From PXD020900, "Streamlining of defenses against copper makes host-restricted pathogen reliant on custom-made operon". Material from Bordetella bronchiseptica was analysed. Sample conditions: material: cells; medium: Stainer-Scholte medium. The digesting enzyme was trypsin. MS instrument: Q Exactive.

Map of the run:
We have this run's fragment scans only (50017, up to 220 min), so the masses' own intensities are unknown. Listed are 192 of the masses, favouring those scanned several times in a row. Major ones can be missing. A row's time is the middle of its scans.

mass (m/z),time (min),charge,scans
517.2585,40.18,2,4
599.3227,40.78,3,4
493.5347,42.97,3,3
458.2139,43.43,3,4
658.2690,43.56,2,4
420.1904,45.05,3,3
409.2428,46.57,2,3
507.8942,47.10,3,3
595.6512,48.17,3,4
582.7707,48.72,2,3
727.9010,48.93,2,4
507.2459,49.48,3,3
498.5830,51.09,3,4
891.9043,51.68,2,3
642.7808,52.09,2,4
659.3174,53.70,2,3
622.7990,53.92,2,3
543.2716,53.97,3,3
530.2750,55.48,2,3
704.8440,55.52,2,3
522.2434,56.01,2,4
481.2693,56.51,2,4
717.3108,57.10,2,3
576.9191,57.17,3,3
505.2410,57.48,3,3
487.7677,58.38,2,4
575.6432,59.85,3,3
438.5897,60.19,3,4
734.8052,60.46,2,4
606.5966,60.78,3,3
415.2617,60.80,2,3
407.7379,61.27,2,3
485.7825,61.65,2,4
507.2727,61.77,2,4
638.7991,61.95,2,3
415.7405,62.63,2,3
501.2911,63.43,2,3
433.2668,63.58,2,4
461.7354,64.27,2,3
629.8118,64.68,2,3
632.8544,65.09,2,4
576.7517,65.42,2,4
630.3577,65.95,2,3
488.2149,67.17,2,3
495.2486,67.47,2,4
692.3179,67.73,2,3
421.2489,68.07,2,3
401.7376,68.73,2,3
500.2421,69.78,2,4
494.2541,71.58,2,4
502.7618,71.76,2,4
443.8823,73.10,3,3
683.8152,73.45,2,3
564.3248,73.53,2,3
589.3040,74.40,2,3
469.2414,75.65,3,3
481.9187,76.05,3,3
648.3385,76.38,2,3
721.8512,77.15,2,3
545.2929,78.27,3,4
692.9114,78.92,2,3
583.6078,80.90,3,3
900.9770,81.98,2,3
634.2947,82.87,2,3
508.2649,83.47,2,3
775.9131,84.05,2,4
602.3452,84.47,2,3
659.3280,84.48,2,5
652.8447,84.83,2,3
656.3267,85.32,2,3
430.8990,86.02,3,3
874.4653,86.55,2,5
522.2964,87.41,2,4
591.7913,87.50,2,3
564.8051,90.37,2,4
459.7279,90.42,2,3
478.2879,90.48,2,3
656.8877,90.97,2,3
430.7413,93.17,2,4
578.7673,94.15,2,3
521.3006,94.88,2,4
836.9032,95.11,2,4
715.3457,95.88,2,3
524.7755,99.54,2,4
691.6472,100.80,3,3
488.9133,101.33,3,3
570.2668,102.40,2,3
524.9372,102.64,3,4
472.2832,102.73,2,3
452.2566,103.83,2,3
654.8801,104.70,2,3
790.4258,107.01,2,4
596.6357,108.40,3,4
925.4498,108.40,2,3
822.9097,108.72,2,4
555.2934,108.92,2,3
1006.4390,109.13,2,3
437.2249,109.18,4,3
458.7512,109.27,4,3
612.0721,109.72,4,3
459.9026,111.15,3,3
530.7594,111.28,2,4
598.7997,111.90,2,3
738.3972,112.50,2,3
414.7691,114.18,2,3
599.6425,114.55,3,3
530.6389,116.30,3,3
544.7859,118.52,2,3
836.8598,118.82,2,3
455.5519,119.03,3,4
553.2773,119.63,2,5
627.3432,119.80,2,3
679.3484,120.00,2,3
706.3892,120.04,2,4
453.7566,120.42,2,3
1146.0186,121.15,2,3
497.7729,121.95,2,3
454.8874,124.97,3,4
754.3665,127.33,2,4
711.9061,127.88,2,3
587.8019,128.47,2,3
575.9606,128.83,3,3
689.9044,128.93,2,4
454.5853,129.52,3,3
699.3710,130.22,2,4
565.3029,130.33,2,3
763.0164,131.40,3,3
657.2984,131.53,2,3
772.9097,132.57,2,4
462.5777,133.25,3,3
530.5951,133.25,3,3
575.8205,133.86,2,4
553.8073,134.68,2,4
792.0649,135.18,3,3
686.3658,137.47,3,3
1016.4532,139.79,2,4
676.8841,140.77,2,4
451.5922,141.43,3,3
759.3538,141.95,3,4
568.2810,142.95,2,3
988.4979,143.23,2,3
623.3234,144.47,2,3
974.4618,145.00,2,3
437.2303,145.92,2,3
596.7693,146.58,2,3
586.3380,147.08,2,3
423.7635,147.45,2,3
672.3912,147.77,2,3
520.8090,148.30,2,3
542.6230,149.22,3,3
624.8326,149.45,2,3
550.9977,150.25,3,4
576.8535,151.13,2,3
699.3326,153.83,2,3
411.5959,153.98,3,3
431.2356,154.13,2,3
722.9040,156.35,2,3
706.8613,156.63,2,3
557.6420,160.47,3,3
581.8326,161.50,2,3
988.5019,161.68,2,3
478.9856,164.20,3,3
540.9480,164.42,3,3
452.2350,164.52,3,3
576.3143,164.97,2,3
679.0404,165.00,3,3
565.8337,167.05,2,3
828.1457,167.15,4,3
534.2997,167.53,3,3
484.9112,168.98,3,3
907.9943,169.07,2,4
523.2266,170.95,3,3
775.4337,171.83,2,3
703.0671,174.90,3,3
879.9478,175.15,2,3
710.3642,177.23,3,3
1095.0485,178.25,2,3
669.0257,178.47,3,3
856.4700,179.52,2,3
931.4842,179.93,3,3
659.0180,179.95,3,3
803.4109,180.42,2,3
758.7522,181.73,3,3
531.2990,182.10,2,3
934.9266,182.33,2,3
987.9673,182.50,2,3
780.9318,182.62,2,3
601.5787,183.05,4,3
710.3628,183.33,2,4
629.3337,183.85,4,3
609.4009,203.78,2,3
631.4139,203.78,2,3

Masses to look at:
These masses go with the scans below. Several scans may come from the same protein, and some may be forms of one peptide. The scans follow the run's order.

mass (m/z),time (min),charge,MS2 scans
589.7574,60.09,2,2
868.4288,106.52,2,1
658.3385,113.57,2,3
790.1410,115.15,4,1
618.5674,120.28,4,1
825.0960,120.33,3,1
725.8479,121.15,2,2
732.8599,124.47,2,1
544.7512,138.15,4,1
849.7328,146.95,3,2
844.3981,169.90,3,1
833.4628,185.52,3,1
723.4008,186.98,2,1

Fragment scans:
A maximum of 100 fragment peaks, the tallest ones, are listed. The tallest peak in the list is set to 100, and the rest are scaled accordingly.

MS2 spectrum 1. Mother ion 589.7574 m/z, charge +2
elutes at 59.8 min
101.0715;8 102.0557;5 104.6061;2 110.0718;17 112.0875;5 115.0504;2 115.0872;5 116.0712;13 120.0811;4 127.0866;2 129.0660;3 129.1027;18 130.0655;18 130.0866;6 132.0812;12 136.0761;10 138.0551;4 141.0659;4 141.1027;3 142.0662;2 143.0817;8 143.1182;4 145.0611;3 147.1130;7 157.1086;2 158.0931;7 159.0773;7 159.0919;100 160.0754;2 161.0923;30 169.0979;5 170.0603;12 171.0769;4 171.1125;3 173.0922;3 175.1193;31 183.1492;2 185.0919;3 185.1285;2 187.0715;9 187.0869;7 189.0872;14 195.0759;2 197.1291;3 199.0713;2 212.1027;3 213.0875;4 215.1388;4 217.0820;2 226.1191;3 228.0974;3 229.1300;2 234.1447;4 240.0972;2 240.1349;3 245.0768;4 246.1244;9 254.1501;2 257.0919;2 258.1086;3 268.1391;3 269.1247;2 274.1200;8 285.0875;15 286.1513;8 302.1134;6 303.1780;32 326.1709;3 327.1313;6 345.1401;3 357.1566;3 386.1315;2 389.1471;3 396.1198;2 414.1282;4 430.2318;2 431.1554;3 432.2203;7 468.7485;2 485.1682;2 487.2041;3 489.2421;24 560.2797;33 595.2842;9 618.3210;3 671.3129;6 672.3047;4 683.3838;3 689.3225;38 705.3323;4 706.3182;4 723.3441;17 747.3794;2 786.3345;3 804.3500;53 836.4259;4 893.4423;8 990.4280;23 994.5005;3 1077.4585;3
Assignments:
m/z 101.0715: Q immonium
m/z 102.0557: E immonium
m/z 112.0875: R-NH3 immonium
m/z 129.0660: internal AG
m/z 157.1086: y1-H2O
m/z 158.0931: y1-NH3
m/z 159.0773: internal GE-CO
m/z 159.0919: W immonium
m/z 161.0923: a2
m/z 171.0769: b2-H2O
m/z 175.1193: y1
m/z 187.0715: internal GE
m/z 189.0872: b2
m/z 217.0820: internal DE-CO
m/z 240.0972: internal EQ-H2O
m/z 245.0768: internal DE
m/z 246.1244: internal SW-CO
m/z 258.1086: internal EQ
m/z 274.1200: internal SW
m/z 286.1513: y2-NH3
m/z 302.1134: internal WD
m/z 303.1780: y2
m/z 357.1566: b3-H2O
m/z 389.1471: internal SWD
m/z 431.1554: internal WDE
m/z 432.2203: y3
m/z 487.2041: y8-NH3 2+
m/z 489.2421: y4
m/z 560.2797: y5
m/z 671.3129: y6-H2O
m/z 689.3225: y6
m/z 786.3345: y7-H2O
m/z 804.3500: y7
m/z 990.4280: y8
m/z 1077.4585: y9
Possible identities:
1. TSWDEAGEQR, 0.99

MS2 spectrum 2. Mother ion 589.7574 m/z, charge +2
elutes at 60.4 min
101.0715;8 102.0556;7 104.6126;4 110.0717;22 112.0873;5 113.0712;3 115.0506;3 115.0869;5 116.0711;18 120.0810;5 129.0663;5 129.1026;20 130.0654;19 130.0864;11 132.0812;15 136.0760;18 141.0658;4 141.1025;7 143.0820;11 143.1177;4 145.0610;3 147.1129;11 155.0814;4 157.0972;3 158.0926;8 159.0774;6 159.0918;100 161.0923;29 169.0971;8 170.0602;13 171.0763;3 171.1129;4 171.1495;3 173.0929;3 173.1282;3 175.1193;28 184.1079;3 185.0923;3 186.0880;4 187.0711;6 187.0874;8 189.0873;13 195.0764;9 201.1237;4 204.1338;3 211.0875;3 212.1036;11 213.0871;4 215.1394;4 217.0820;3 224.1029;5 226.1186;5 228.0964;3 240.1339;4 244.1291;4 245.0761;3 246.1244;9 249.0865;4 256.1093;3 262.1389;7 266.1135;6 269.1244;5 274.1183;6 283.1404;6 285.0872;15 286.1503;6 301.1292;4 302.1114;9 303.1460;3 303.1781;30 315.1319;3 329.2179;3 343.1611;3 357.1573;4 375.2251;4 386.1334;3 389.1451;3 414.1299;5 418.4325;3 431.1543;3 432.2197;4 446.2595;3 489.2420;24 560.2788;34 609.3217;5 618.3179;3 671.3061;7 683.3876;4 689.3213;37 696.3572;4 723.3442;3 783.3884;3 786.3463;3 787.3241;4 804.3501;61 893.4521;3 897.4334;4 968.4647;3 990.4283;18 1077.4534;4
The same precursor as scan 1. The peaks in common include that scan's y2, y3, y4, y5, y6, y7, y8 and y9.
Assignments:
m/z 101.0715: Q immonium
m/z 102.0556: E immonium
m/z 112.0873: R-NH3 immonium
m/z 129.0663: internal AG
m/z 158.0926: y1-NH3
m/z 159.0774: internal GE-CO
m/z 159.0918: W immonium
m/z 161.0923: a2
m/z 171.0763: b2-H2O
m/z 175.1193: y1
m/z 187.0711: internal GE
m/z 189.0873: b2
m/z 217.0820: internal DE-CO
m/z 245.0761: internal DE
m/z 246.1244: internal SW-CO
m/z 256.1093: internal SW-H2O
m/z 274.1183: internal SW
m/z 286.1503: y2-NH3
m/z 302.1114: internal WD
m/z 303.1781: y2
m/z 315.1319: internal GEQ
m/z 357.1573: b3-H2O
m/z 389.1451: internal SWD
m/z 431.1543: internal WDE
m/z 432.2197: y3
m/z 489.2420: y4
m/z 560.2788: y5
m/z 671.3061: y6-H2O
m/z 689.3213: y6
m/z 787.3241: y7-NH3
m/z 804.3501: y7
m/z 990.4283: y8
m/z 1077.4534: y9
Possible identities:
1. TSWDEAGEQR, 0.99

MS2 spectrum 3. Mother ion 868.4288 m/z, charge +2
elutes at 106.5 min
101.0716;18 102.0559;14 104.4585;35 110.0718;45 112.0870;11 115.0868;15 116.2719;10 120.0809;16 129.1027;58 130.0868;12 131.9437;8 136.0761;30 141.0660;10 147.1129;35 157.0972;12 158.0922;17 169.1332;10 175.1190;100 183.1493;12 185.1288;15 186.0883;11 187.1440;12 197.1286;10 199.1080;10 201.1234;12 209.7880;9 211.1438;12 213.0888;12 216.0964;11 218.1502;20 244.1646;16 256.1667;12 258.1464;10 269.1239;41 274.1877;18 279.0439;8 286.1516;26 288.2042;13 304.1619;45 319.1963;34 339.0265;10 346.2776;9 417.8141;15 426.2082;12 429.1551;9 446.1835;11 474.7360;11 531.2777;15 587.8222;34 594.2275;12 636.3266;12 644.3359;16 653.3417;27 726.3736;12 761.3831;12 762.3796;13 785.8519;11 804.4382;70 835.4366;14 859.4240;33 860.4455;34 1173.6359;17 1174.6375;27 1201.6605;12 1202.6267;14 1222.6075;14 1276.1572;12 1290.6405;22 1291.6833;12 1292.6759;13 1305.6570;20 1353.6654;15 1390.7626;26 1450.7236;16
Assignments:
m/z 102.0559: a1
m/z 112.0870: R-NH3 immonium
m/z 136.0761: Y immonium
m/z 158.0922: y1-NH3
m/z 175.1190: y1
m/z 256.1667: internal VVG
m/z 269.1239: b2-NH3
m/z 286.1516: b2
m/z 304.1619: y2
m/z 429.1551: b3-NH3
m/z 446.1835: b3
m/z 761.3831: y7
m/z 859.4240: prec-H2O 2+
m/z 860.4455: y8
Possible identities:
1. ERC[Carbamidomethyl]PYAVVGVATEER, 0.85

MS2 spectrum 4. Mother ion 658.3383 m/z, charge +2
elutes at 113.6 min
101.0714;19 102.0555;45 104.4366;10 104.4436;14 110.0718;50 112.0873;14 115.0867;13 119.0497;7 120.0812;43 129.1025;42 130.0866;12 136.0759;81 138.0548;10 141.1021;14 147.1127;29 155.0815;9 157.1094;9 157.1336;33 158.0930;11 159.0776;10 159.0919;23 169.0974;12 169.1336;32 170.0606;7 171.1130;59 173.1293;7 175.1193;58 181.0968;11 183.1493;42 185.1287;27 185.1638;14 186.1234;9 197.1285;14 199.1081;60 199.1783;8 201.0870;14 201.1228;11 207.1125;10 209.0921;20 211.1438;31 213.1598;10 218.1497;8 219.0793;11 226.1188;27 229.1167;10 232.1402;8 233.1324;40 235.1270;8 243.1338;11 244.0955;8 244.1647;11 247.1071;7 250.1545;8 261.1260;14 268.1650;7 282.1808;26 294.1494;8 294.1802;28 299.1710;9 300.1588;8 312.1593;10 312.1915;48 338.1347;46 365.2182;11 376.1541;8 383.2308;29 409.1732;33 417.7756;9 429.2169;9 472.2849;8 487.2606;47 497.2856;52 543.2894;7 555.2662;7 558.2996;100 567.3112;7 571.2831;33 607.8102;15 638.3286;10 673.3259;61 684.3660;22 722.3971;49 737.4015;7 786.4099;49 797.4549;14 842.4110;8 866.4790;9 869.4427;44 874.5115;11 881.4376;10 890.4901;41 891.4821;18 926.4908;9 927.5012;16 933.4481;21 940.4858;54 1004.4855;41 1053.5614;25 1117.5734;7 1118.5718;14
Assignments:
m/z 112.0873: R-NH3 immonium
m/z 157.1094: y1-H2O
m/z 158.0930: y1-NH3
m/z 171.1130: a2
m/z 175.1193: y1
m/z 181.0968: b2-H2O
m/z 199.1081: b2
m/z 232.1402: y2
m/z 282.1808: internal PLA
m/z 294.1802: b3-H2O
m/z 312.1915: b3
m/z 365.2182: b4-H2O
m/z 376.1541: internal M[Oxidation]LD
m/z 383.2308: b4
m/z 429.2169: internal PLAM[Oxidation]
m/z 487.2606: y5
m/z 558.2996: y6
m/z 607.8102: y12 2+
m/z 673.3259: y7
m/z 786.4099: y8
m/z 869.4427: y9-CH4SO
m/z 933.4481: y9
m/z 940.4858: y10-CH4SO
m/z 1004.4855: y10
m/z 1117.5734: y11
Possible identities:
1. TPLAM[Oxidation]LDAPASGR, 0.99

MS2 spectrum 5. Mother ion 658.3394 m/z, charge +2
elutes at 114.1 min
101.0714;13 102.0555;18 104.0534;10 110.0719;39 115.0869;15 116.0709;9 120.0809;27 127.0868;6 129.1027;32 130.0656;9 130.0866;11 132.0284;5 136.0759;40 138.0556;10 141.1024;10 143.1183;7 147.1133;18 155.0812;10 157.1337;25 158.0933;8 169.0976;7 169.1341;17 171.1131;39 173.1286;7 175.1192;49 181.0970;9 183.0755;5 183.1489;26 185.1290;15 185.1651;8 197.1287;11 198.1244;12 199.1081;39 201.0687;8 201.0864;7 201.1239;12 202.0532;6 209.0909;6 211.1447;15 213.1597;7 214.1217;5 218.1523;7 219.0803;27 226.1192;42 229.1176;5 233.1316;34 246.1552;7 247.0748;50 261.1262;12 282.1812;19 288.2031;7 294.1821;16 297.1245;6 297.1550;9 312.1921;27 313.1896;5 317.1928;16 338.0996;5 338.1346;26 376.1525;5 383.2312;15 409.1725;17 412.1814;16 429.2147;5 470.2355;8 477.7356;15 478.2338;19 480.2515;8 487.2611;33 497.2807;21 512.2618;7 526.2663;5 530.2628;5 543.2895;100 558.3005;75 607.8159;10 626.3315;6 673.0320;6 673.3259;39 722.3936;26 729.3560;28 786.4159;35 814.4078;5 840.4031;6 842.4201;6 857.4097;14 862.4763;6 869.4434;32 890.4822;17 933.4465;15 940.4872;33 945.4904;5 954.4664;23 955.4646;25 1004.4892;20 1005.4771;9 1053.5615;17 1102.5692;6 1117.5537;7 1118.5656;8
The same precursor as scan 4. The peaks in common include that scan's y5, y6, y7, y8, y9, y10, y11 and y12 2+.
Assignments:
m/z 104.0534: M immonium
m/z 158.0933: y1-NH3
m/z 171.1131: a2
m/z 175.1192: y1
m/z 181.0970: b2-H2O
m/z 199.1081: b2
m/z 282.1812: internal PLA
m/z 294.1821: b3-H2O
m/z 312.1921: b3
m/z 376.1525: internal M[Oxidation]LD
m/z 383.2312: b4
m/z 429.2147: internal PLAM[Oxidation]
m/z 470.2355: y5-NH3
m/z 487.2611: y5
m/z 512.2618: b5-H2O
m/z 530.2628: b5
m/z 558.3005: y6
m/z 607.8159: y12 2+
m/z 673.3259: y7
m/z 786.4159: y8
m/z 869.4434: y9-CH4SO
m/z 933.4465: y9
m/z 940.4872: y10-CH4SO
m/z 1004.4892: y10
m/z 1117.5537: y11
m/z 1118.5656: y11 M+1
Possible identities:
1. TPLAM[Oxidation]LDAPASGR, 0.99

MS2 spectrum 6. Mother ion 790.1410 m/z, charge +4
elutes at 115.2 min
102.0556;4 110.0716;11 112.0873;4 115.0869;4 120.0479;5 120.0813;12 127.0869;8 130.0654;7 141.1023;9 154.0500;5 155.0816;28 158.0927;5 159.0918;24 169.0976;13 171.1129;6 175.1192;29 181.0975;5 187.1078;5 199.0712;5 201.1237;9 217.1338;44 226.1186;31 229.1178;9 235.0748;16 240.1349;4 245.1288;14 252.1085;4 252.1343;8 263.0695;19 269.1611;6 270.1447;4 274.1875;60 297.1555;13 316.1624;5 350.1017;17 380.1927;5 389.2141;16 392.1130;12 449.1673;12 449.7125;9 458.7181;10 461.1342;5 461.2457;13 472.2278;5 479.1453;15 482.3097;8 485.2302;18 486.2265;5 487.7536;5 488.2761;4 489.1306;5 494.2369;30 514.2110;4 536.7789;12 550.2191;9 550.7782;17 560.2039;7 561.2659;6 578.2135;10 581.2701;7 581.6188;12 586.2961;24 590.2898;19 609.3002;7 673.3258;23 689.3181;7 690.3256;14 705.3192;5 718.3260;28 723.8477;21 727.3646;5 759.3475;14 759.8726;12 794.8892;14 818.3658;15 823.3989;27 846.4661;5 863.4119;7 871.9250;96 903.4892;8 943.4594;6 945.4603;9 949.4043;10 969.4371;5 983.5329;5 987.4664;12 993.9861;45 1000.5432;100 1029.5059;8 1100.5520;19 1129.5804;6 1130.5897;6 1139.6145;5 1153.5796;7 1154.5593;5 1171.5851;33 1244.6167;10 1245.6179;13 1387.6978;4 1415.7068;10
Assignments:
m/z 102.0556: E immonium
m/z 110.0716: H immonium
m/z 112.0873: R-NH3 immonium
m/z 120.0813: F immonium
m/z 127.0869: internal PG-CO
m/z 141.1023: internal AP-CO
m/z 155.0816: internal PG
m/z 158.0927: y1-NH3
m/z 169.0976: internal AP
m/z 175.1192: y1
m/z 201.1237: a2
m/z 217.1338: internal PF-CO
m/z 226.1186: internal PGA
m/z 229.1178: b2
m/z 245.1288: internal PF
m/z 252.1085: internal HN
m/z 252.1343: internal PTA-H2O
m/z 270.1447: internal PTA
m/z 297.1555: internal PGAA
m/z 316.1624: y3-NH3
m/z 449.7125: b8-H2O 2+
m/z 458.7181: b8 2+
m/z 461.2457: y5
m/z 485.2302: b9-H2O 2+
m/z 487.7536: y9 2+
m/z 494.2369: b9 2+
m/z 550.7782: b10 2+
m/z 581.2701: b5
m/z 581.6188: y19 3+
m/z 586.2961: b11 2+
m/z 590.2898: y6
m/z 609.3002: y12 2+
m/z 673.3258: y14 2+
m/z 705.3192: y7
m/z 718.3260: b6
m/z 723.8477: y15 2+
m/z 794.8892: y17 2+
m/z 823.3989: y18 2+
m/z 863.4119: y19-NH3 2+
m/z 871.9250: y19 2+
m/z 943.4594: y29 3+
m/z 945.4603: y20 2+
m/z 987.4664: b9
m/z 993.9861: y21 2+
m/z 1029.5059: y22 2+
m/z 1100.5520: b10
m/z 1153.5796: b11-H2O
m/z 1154.5593: b11-NH3
m/z 1171.5851: b11
m/z 1415.7068: b13
Possible identities:
1. VETHNHPTAIAPFPGAATGAGGEIRDEGATGR, 0.99
Probably mixed in: VSM[Oxidation]DEPGSGTLVDVR [z=2] - b2 187.1078, y2 274.1875, y3 389.2141, b4 449.1673, b5 578.2135, y8 846.4661, y9 903.4892, y10 1000.5432, y11 1129.5804, y12 1244.6167

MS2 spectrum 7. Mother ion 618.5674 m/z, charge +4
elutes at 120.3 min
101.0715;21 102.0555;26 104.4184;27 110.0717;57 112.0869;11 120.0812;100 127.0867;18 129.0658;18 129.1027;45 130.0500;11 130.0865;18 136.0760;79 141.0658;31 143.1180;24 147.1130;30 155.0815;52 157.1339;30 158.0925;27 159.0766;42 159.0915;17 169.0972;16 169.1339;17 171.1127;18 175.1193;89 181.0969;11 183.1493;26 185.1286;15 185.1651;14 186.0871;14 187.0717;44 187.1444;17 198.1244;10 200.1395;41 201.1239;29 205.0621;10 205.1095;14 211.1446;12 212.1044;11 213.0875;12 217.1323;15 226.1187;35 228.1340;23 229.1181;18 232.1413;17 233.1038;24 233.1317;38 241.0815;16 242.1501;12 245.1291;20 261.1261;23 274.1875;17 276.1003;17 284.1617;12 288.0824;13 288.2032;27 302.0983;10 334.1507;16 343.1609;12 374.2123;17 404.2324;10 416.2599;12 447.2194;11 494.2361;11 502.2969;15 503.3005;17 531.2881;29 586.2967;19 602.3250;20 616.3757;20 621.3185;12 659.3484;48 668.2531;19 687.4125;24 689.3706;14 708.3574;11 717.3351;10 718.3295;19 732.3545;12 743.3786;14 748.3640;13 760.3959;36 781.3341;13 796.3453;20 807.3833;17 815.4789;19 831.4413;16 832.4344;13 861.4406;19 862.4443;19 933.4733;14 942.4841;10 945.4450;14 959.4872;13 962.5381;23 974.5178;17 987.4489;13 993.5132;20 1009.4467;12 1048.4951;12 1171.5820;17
Relative to scan 6, this peptide measures about 686.29 Da lighter. The peaks in common include scan 6's b2, b6, b9 2+, b11, b11 2+ and y1.
Assignments:
m/z 102.0555: E immonium
m/z 110.0717: H immonium
m/z 112.0869: R-NH3 immonium
m/z 120.0812: F immonium
m/z 158.0925: y1-NH3
m/z 175.1193: y1
m/z 186.0871: internal GAG
m/z 201.1239: a2
m/z 226.1187: internal PGA
m/z 229.1181: b2
m/z 288.2032: y2
m/z 494.2361: b9 2+
m/z 531.2881: y5
m/z 586.2967: b11 2+
m/z 602.3250: y6
m/z 659.3484: y7
m/z 708.3574: b13 2+
m/z 718.3295: b6
m/z 748.3640: b14-NH3 2+
m/z 760.3959: y8
m/z 959.4872: y11
m/z 1171.5820: b11
Possible identities:
1. VETHNHPTAIAPFPGAATGAGGEIR, 0.99
Probably mixed in: AGM[Oxidation]FQATVALGR [z=2] - b2 129.0658, y2 232.1413, b3 276.1003, y4 416.2599, y6 616.3757, y7 687.4125, y8 815.4789, y9 962.5381

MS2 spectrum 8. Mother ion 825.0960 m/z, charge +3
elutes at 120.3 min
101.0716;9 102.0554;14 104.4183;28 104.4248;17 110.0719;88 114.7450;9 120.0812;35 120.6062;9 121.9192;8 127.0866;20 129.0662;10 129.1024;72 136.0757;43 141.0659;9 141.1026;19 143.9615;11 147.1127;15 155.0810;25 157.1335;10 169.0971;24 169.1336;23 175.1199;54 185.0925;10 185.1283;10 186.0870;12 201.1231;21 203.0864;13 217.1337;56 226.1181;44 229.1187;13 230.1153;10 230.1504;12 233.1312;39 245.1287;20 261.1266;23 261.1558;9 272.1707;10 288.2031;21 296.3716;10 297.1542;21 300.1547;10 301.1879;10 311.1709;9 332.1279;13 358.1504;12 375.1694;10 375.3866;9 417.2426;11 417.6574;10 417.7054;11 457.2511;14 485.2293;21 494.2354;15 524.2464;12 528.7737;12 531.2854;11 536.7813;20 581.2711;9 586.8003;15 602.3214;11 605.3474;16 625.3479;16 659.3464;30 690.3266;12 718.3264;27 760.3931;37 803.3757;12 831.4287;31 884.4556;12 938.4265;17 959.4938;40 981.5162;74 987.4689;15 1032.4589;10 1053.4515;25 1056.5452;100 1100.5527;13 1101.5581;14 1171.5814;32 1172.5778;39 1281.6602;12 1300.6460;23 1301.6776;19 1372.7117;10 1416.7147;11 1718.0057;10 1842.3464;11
Assignments:
m/z 102.0554: E immonium
m/z 110.0719: H immonium
m/z 120.0812: F immonium
m/z 175.1199: y1
m/z 186.0870: internal GAG
m/z 201.1231: a2
m/z 226.1181: internal PGA
m/z 229.1187: b2
m/z 230.1153: internal ATG
m/z 288.2031: y2
m/z 297.1542: internal PGAA
m/z 300.1547: internal GEI
m/z 417.2426: y3
m/z 485.2293: b9-H2O 2+
m/z 494.2354: b9 2+
m/z 528.7737: y12 2+
m/z 531.2854: y5
m/z 581.2711: b5
m/z 602.3214: y6
m/z 659.3464: y7
m/z 690.3266: a6
m/z 718.3264: b6
m/z 760.3931: y8
m/z 831.4287: y9
m/z 884.4556: y10-H2O
m/z 959.4938: y11
m/z 987.4689: b9
m/z 1056.5452: y12
m/z 1100.5527: b10
m/z 1101.5581: b10 M+1
m/z 1171.5814: b11
m/z 1172.5778: b11 M+1
m/z 1300.6460: y14
Possible identities:
1. VETHNHPTAIAPFPGAATGAGGEIR picked at isotope +2, 0.90

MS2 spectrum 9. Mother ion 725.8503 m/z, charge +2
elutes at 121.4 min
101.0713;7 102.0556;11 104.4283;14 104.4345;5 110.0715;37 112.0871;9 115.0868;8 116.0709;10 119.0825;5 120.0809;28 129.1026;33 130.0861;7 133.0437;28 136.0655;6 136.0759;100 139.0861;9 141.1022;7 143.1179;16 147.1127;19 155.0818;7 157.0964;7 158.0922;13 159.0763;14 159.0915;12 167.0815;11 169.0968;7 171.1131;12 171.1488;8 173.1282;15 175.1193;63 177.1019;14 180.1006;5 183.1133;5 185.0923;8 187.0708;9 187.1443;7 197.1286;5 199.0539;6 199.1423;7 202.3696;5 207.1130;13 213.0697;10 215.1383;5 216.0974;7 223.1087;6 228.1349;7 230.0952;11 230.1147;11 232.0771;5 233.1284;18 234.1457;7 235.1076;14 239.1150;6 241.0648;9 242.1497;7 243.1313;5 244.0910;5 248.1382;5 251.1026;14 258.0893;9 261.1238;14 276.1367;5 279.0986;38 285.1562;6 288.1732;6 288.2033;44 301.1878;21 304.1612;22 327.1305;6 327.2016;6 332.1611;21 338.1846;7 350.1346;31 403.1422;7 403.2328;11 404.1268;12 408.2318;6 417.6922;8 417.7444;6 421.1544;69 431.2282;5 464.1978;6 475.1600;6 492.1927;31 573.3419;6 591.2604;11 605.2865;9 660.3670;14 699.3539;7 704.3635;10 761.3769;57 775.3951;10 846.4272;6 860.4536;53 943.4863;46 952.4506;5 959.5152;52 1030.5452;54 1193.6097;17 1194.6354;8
Relative to scan 3, the neutral mass is about 285.16 Da lighter. Recurring here: that scan's y1, y2, y7 and y8.
Assignments:
m/z 102.0556: E immonium
m/z 112.0871: R-NH3 immonium
m/z 129.1026: internal VG-CO
m/z 133.0437: a1
m/z 136.0759: Y immonium
m/z 143.1179: internal AV-CO
m/z 157.0964: internal VG
m/z 158.0922: y1-NH3
m/z 171.1131: internal AV
m/z 171.1488: internal VV-CO
m/z 175.1193: y1
m/z 199.1423: internal VV
m/z 207.1130: internal YA-CO
m/z 228.1349: internal GVA
m/z 230.0952: a2
m/z 233.1284: internal PY-CO
m/z 235.1076: internal YA
m/z 258.0893: b2
m/z 261.1238: internal PY
m/z 304.1612: y2
m/z 327.2016: internal AVVG
m/z 332.1611: internal PYA
m/z 403.1422: b3-H2O
m/z 421.1544: b3
m/z 431.2282: internal PYAV
m/z 464.1978: a4
m/z 492.1927: b4
m/z 591.2604: b5
m/z 605.2865: y5
m/z 704.3635: y6
m/z 761.3769: y7
m/z 846.4272: b8
m/z 860.4536: y8
m/z 959.5152: y9
m/z 1030.5452: y10
m/z 1193.6097: y11
Possible identities:
1. C[Carbamidomethyl]PYAVVGVATEER, 0.99
Probably mixed in: YDAASPADSAVDLR [z=2] - b2 279.0986, y2 288.2033, b3 350.1346, y3 403.2328, y6 660.3670, y7 775.3951, y9 943.4863

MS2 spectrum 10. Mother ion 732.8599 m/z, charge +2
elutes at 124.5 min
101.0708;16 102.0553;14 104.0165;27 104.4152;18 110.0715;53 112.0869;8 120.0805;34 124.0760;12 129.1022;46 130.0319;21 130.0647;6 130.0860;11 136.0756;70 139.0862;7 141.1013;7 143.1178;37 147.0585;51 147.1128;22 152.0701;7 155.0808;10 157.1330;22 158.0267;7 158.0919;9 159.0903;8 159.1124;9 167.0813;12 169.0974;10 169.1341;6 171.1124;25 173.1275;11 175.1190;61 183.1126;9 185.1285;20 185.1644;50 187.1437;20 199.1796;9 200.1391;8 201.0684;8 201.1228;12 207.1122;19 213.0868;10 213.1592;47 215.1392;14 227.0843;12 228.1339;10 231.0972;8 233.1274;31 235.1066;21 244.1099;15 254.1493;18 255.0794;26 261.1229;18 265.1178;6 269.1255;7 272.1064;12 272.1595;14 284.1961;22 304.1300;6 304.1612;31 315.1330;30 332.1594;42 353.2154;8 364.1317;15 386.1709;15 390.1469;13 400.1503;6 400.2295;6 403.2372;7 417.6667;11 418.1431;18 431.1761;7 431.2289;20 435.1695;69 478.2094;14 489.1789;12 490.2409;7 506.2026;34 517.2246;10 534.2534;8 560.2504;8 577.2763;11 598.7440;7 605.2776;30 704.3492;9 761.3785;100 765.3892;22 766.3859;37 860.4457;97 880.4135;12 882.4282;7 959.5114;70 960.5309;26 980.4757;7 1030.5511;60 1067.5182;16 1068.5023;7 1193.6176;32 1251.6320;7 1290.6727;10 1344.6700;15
Compared with scan 9, this peptide measures about 14.02 Da heavier. Recurring here: scan 9's y1, y2, y9, y10 and y11. Shifted by that mass: scan 9's b2 to 272.1064, b3 to 435.1695, b4 to 506.2026, b5 to 605.2776, b8 to 860.4457.
Assignments:
m/z 102.0553: E immonium
m/z 112.0869: R-NH3 immonium
m/z 136.0756: Y immonium
m/z 147.0585: a1
m/z 158.0919: y1-NH3
m/z 175.1190: y1
m/z 228.1339: internal GVA
m/z 244.1099: a2
m/z 254.1493: internal VAT-H2O
m/z 272.1064: b2
m/z 272.1595: internal VAT
m/z 304.1612: y2
m/z 332.1594: internal PYA
m/z 431.1761: internal ATEE
m/z 431.2289: internal PYAV
m/z 435.1695: b3
m/z 478.2094: a4
m/z 506.2026: b4
m/z 517.2246: y4-NH3
m/z 534.2534: y4
m/z 577.2763: a5
m/z 605.2776: b5
m/z 704.3492: b6
m/z 860.4457: b8
m/z 959.5114: y9
m/z 1030.5511: y10
m/z 1193.6176: y11
m/z 1290.6727: y12
Possible identities:
1. C[Propionamide]PYAVVGVATEER, 0.90

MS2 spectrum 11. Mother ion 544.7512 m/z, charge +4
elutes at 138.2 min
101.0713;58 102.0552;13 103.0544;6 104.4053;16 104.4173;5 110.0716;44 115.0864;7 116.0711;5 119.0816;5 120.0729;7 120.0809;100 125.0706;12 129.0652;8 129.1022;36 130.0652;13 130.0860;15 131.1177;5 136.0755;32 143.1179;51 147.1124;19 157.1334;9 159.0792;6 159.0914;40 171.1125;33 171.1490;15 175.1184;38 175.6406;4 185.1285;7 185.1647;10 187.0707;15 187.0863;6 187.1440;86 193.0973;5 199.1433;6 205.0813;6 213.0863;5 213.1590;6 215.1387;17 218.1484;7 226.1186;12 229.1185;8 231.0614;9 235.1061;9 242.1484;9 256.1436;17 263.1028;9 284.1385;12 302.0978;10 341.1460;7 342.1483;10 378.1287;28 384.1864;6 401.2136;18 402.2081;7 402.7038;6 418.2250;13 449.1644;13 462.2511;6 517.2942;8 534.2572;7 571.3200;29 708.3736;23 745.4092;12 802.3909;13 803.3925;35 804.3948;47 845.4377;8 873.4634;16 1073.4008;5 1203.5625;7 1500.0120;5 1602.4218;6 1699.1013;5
Assignments:
m/z 101.0713: Q immonium
m/z 102.0552: E immonium
m/z 110.0716: H immonium
m/z 120.0809: F immonium
m/z 159.0914: W immonium
m/z 175.1184: y1
m/z 235.1061: a2
m/z 263.1028: b2
m/z 302.0978: internal DDA
m/z 378.1287: b3
m/z 384.1864: y3-NH3
m/z 401.2136: y3
m/z 449.1644: b4
m/z 571.3200: y5
m/z 708.3736: y6
m/z 845.4377: y7
m/z 1203.5625: y10
Possible identities:
1. FDDALQPWENDHHGLPER, 0.99

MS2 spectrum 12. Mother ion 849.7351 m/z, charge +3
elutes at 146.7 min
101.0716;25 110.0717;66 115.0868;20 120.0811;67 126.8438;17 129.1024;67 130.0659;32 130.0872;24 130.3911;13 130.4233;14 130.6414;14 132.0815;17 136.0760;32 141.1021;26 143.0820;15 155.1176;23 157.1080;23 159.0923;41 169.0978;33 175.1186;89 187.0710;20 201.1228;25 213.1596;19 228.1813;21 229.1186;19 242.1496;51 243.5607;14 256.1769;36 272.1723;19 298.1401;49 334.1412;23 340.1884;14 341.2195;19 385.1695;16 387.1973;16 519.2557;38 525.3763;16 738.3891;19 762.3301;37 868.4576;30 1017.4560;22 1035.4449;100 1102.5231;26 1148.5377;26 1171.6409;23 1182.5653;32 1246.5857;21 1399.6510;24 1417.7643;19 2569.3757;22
Assignments:
m/z 101.0716: Q immonium
m/z 120.0811: b2-NH3 2+
m/z 157.1080: y1-H2O
m/z 159.0923: W immonium
m/z 175.1186: y1
m/z 228.1813: a2
m/z 256.1769: b2
m/z 298.1401: internal PAE
m/z 340.1884: internal PLE
m/z 385.1695: internal SPAE
m/z 519.2557: y4
m/z 762.3301: y6
m/z 868.4576: b8
m/z 1017.4560: y8-H2O
m/z 1035.4449: y8
m/z 1102.5231: b10
m/z 1148.5377: y9
m/z 1182.5653: b11-NH3
m/z 1399.6510: b13
Possible identities:
1. RVPLEESGM[Oxidation]SPAEIWSNESQER, 0.90

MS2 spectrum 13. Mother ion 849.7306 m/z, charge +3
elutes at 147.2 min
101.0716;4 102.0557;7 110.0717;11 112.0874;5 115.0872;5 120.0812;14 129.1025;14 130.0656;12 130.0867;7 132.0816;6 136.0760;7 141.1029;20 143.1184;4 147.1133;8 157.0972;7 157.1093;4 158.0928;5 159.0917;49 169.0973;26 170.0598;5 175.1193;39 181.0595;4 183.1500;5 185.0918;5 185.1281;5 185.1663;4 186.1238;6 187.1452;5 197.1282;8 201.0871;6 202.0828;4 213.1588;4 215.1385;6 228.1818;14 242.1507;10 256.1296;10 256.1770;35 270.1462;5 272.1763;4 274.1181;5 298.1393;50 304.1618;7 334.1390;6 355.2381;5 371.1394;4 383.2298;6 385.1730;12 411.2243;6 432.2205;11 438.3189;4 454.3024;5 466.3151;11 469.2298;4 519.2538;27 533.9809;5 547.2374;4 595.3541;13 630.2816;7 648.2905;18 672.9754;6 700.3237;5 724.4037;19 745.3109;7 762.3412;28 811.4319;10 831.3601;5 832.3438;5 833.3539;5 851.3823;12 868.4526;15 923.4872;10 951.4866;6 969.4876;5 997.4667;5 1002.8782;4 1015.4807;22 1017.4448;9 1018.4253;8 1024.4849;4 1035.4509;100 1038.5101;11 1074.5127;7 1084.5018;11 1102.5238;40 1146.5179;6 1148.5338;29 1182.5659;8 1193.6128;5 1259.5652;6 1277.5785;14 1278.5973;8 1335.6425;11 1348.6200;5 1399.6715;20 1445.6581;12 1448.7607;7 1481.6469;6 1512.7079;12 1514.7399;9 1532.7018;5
The same precursor as scan 12. The peaks in common include that scan's b8, b10, b13, y1, y4, y6, y8 and y9.
Assignments:
m/z 101.0716: Q immonium
m/z 102.0557: E immonium
m/z 112.0874: R-NH3 immonium
m/z 120.0812: b2-NH3 2+
m/z 141.1029: internal PA-CO
m/z 157.0972: internal SP-CO
m/z 157.1093: y1-H2O
m/z 158.0928: y1-NH3
m/z 159.0917: W immonium
m/z 169.0973: internal PA
m/z 175.1193: y1
m/z 185.0918: internal SP
m/z 197.1282: internal VP
m/z 201.0871: internal AE
m/z 202.0828: internal SN
m/z 228.1818: a2
m/z 256.1296: internal SPA
m/z 256.1770: b2
m/z 274.1181: internal WS
m/z 298.1393: internal PAE
m/z 304.1618: y2
m/z 385.1730: internal SPAE
m/z 411.2243: internal PAEI
m/z 432.2205: y3
m/z 438.3189: a4
m/z 466.3151: b4
m/z 469.2298: internal PLEE
m/z 519.2538: y4
m/z 595.3541: b5
m/z 630.2816: y5-H2O
m/z 648.2905: y5
m/z 700.3237: b13 2+
m/z 724.4037: b6
m/z 745.3109: y6-NH3
m/z 762.3412: y6
m/z 811.4319: b7
m/z 831.3601: y7-H2O
m/z 832.3438: y7-NH3
m/z 833.3539: y7-NH3 M+1
m/z 868.4526: b8
m/z 951.4866: b9-CH4SO
m/z 997.4667: b9-H2O
m/z 1015.4807: b9
m/z 1017.4448: y8-H2O
m/z 1018.4253: y8-NH3
m/z 1035.4509: y8
m/z 1084.5018: b10-H2O
m/z 1102.5238: b10
m/z 1146.5179: y20 2+
m/z 1148.5338: y9
m/z 1259.5652: y10-H2O
m/z 1277.5785: y10
m/z 1348.6200: y11
m/z 1399.6715: b13
m/z 1445.6581: y12
m/z 1532.7018: y13
Possible identities:
1. RVPLEESGM[Oxidation]SPAEIWSNESQER, 0.99

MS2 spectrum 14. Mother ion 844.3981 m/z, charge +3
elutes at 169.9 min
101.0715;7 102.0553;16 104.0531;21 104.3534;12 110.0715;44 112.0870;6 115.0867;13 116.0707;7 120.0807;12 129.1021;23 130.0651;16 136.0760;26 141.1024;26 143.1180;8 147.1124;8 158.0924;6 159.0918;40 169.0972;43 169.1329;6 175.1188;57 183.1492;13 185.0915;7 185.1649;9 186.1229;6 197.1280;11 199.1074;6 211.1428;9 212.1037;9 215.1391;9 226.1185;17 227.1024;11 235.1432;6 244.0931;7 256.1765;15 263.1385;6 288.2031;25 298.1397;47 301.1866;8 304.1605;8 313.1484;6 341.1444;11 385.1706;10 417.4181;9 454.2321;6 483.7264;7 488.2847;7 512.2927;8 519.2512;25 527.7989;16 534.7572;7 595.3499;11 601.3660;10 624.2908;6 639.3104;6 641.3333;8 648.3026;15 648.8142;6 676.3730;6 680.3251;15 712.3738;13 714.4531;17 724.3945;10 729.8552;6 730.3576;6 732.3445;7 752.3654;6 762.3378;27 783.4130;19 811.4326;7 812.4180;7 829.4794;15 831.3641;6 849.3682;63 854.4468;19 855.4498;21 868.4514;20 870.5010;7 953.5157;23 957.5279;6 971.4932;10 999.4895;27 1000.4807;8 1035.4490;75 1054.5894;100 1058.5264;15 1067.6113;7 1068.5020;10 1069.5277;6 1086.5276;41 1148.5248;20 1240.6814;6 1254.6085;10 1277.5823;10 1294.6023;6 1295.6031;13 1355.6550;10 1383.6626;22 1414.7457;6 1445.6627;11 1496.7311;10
Relative to scan 13, this peptide measures about 16.00 Da lighter. The peaks in common include scan 13's y2, y4, y5, y6, y8, y9, y10 and y12. Moved by the same mass: that scan's b9 to 999.4895, b10 to 1086.5276, b13 to 1383.6626.
Assignments:
m/z 101.0715: Q immonium
m/z 102.0553: E immonium
m/z 104.0531: M immonium
m/z 112.0870: R-NH3 immonium
m/z 120.0807: b2-NH3 2+
m/z 158.0924: y1-NH3
m/z 159.0918: W immonium
m/z 175.1188: y1
m/z 256.1765: b2
m/z 298.1397: internal PAE
m/z 304.1605: y2
m/z 385.1706: internal SPAE
m/z 519.2512: y4
m/z 534.7572: b10-H2O 2+
m/z 595.3499: b5
m/z 648.3026: y5
m/z 724.3945: b6
m/z 762.3378: y6
m/z 811.4326: b7
m/z 831.3641: y7-H2O
m/z 849.3682: y7
m/z 868.4514: b8
m/z 971.4932: a9
m/z 999.4895: b9
m/z 1035.4490: y8
m/z 1058.5264: a10
m/z 1068.5020: b10-H2O
m/z 1086.5276: b10
m/z 1148.5248: y9
m/z 1254.6085: b12
m/z 1277.5823: y10
m/z 1355.6550: a13
m/z 1383.6626: b13
m/z 1445.6627: y12
m/z 1496.7311: b14
Possible identities:
1. RVPLEESGMSPAEIWSNESQER, 0.99
Probably mixed in: LPNTHLVM[Oxidation]HGSSSVPQDLLAEIR [z=3] - b2 211.1428, y2 288.2031, y4 488.2847, y5 601.3660, b6 676.3730, y6 714.4531, y7 829.4794, y9 1054.5894, y11 1240.6814, y13 1414.7457

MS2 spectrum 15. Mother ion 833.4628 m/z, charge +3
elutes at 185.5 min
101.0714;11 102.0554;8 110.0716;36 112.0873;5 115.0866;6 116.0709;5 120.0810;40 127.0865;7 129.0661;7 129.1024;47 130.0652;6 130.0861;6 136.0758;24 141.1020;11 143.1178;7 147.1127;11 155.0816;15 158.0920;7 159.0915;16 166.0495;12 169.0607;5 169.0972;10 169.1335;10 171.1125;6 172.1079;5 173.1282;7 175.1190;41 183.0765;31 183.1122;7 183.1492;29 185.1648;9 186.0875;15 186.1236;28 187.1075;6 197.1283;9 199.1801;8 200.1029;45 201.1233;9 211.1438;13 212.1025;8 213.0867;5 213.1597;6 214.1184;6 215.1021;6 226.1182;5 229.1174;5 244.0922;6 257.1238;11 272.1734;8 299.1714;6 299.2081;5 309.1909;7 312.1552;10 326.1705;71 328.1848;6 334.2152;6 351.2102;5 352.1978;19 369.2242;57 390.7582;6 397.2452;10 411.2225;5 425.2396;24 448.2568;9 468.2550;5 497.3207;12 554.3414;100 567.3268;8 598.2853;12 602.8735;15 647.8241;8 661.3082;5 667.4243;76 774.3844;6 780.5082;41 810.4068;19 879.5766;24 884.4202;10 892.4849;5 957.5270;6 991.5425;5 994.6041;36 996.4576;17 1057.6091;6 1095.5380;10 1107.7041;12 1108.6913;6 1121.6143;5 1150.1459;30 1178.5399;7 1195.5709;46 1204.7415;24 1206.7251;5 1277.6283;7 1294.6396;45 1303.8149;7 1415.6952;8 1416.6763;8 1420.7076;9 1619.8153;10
Assignments:
m/z 101.0714: Q immonium
m/z 102.0554: E immonium
m/z 112.0873: R-NH3 immonium
m/z 143.1178: internal LG-CO
m/z 158.0920: y1-NH3
m/z 169.1335: internal PV-CO
m/z 171.1125: internal LG
m/z 172.1079: a2
m/z 175.1190: y1
m/z 183.0765: b2-NH3
m/z 183.1492: internal PI-CO
m/z 185.1648: internal VI-CO
m/z 186.0875: internal QG
m/z 186.1236: internal GK
m/z 187.1075: internal VD-CO
m/z 197.1283: internal PV
m/z 200.1029: b2
m/z 201.1233: internal EV-CO
m/z 211.1438: internal PI
m/z 213.1597: internal VI
m/z 215.1021: internal VD
m/z 229.1174: internal EV
m/z 244.0922: internal EN
m/z 257.1238: b3
m/z 272.1734: y2
m/z 299.2081: internal LGK
m/z 312.1552: internal PVD
m/z 326.1705: internal PID
m/z 328.1848: internal IDV
m/z 334.2152: y6 2+
m/z 352.1978: y3-NH3
m/z 369.2242: y3
m/z 390.7582: y7 2+
m/z 411.2225: internal PVDV
m/z 425.2396: internal DVPI
m/z 468.2550: internal RPVD
m/z 497.3207: y4
m/z 554.3414: y5
m/z 598.2853: b11 2+
m/z 602.8735: y11 2+
m/z 647.8241: b12 2+
m/z 667.4243: y6
m/z 780.5082: y7
m/z 810.4068: b15 2+
m/z 879.5766: y8
m/z 884.4202: b8
m/z 994.6041: y9
m/z 1150.1459: y21 2+
m/z 1178.5399: b11-NH3
m/z 1195.5709: b11
m/z 1204.7415: y11
m/z 1294.6396: b12
m/z 1303.8149: y12
m/z 1619.8153: b15
Possible identities:
1. AQGENEVRPVDVPIDVILGKPPR, 0.99

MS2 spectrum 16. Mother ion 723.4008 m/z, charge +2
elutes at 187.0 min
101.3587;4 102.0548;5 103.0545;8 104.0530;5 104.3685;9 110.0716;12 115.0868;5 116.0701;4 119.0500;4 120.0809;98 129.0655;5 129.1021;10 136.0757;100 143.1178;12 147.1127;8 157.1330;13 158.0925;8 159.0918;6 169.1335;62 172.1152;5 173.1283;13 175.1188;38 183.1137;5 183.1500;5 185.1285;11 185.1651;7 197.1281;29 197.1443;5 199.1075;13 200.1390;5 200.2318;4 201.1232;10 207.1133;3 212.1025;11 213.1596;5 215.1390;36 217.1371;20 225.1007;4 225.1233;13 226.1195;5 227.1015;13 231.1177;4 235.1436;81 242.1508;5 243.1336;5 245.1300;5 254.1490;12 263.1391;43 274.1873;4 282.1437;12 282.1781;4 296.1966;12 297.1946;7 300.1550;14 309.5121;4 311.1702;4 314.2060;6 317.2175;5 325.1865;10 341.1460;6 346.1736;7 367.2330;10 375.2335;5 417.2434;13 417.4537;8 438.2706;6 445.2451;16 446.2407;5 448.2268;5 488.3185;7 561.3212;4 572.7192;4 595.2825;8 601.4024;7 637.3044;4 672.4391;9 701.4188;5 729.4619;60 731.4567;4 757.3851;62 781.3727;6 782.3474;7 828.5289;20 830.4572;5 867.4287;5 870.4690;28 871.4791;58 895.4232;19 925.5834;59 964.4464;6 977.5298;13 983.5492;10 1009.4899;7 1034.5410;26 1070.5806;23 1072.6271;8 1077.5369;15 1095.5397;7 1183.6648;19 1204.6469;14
Assignments:
m/z 102.0548: E immonium
m/z 136.0757: Y immonium
m/z 158.0925: y1-NH3
m/z 175.1188: y1
m/z 235.1436: a2
m/z 245.1300: b2-H2O
m/z 263.1391: b2
m/z 296.1966: internal LSI-H2O
m/z 314.2060: internal LSI
m/z 341.1460: internal PQD
m/z 417.2434: y3
m/z 445.2451: b4-H2O
m/z 757.3851: y6
m/z 870.4690: y7
m/z 983.5492: y8
m/z 1070.5806: y9
m/z 1183.6648: y10
Possible identities:
1. YVLSILPQDLER, 0.99
Probably mixed in: MLPEFEEAALGLK [z=2] - y1 147.1127, y3 317.2175, y7 701.4188, y8 830.4572, y9 977.5298

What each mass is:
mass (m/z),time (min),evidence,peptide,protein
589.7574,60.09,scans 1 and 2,TSWDEAGEQR,purL
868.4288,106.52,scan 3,ERC[Carbamidomethyl]PYAVVGVATEER,purL
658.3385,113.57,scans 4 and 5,TPLAM[Oxidation]LDAPASGR,purL
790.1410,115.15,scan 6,VETHNHPTAIAPFPGAATGAGGEIRDEGATGR,purL
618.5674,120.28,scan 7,VETHNHPTAIAPFPGAATGAGGEIR,purL
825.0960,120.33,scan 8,VETHNHPTAIAPFPGAATGAGGEIR picked at isotope +2,purL
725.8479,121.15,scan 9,C[Carbamidomethyl]PYAVVGVATEER,purL
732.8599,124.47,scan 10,C[Propionamide]PYAVVGVATEER,purL
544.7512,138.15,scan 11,FDDALQPWENDHHGLPER,purL
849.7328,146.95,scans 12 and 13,RVPLEESGM[Oxidation]SPAEIWSNESQER,purL
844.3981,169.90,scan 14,RVPLEESGMSPAEIWSNESQER,purL
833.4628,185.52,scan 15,AQGENEVRPVDVPIDVILGKPPR,purL
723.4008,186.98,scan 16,YVLSILPQDLER,purL

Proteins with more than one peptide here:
- Scans 1, 2, 3, 4, 5, 6, 7, 8, 9, 10, 11, 12, 13, 14, 15 and 16: 10 peptides of Phosphoribosylformylglycinamidine synthase (purL, A0A0H3LLV3). These scans cover residues 310-341, 359-376, 543-576, 584-598, 616-638, 728-740 and 809-818 of its 1348 residues.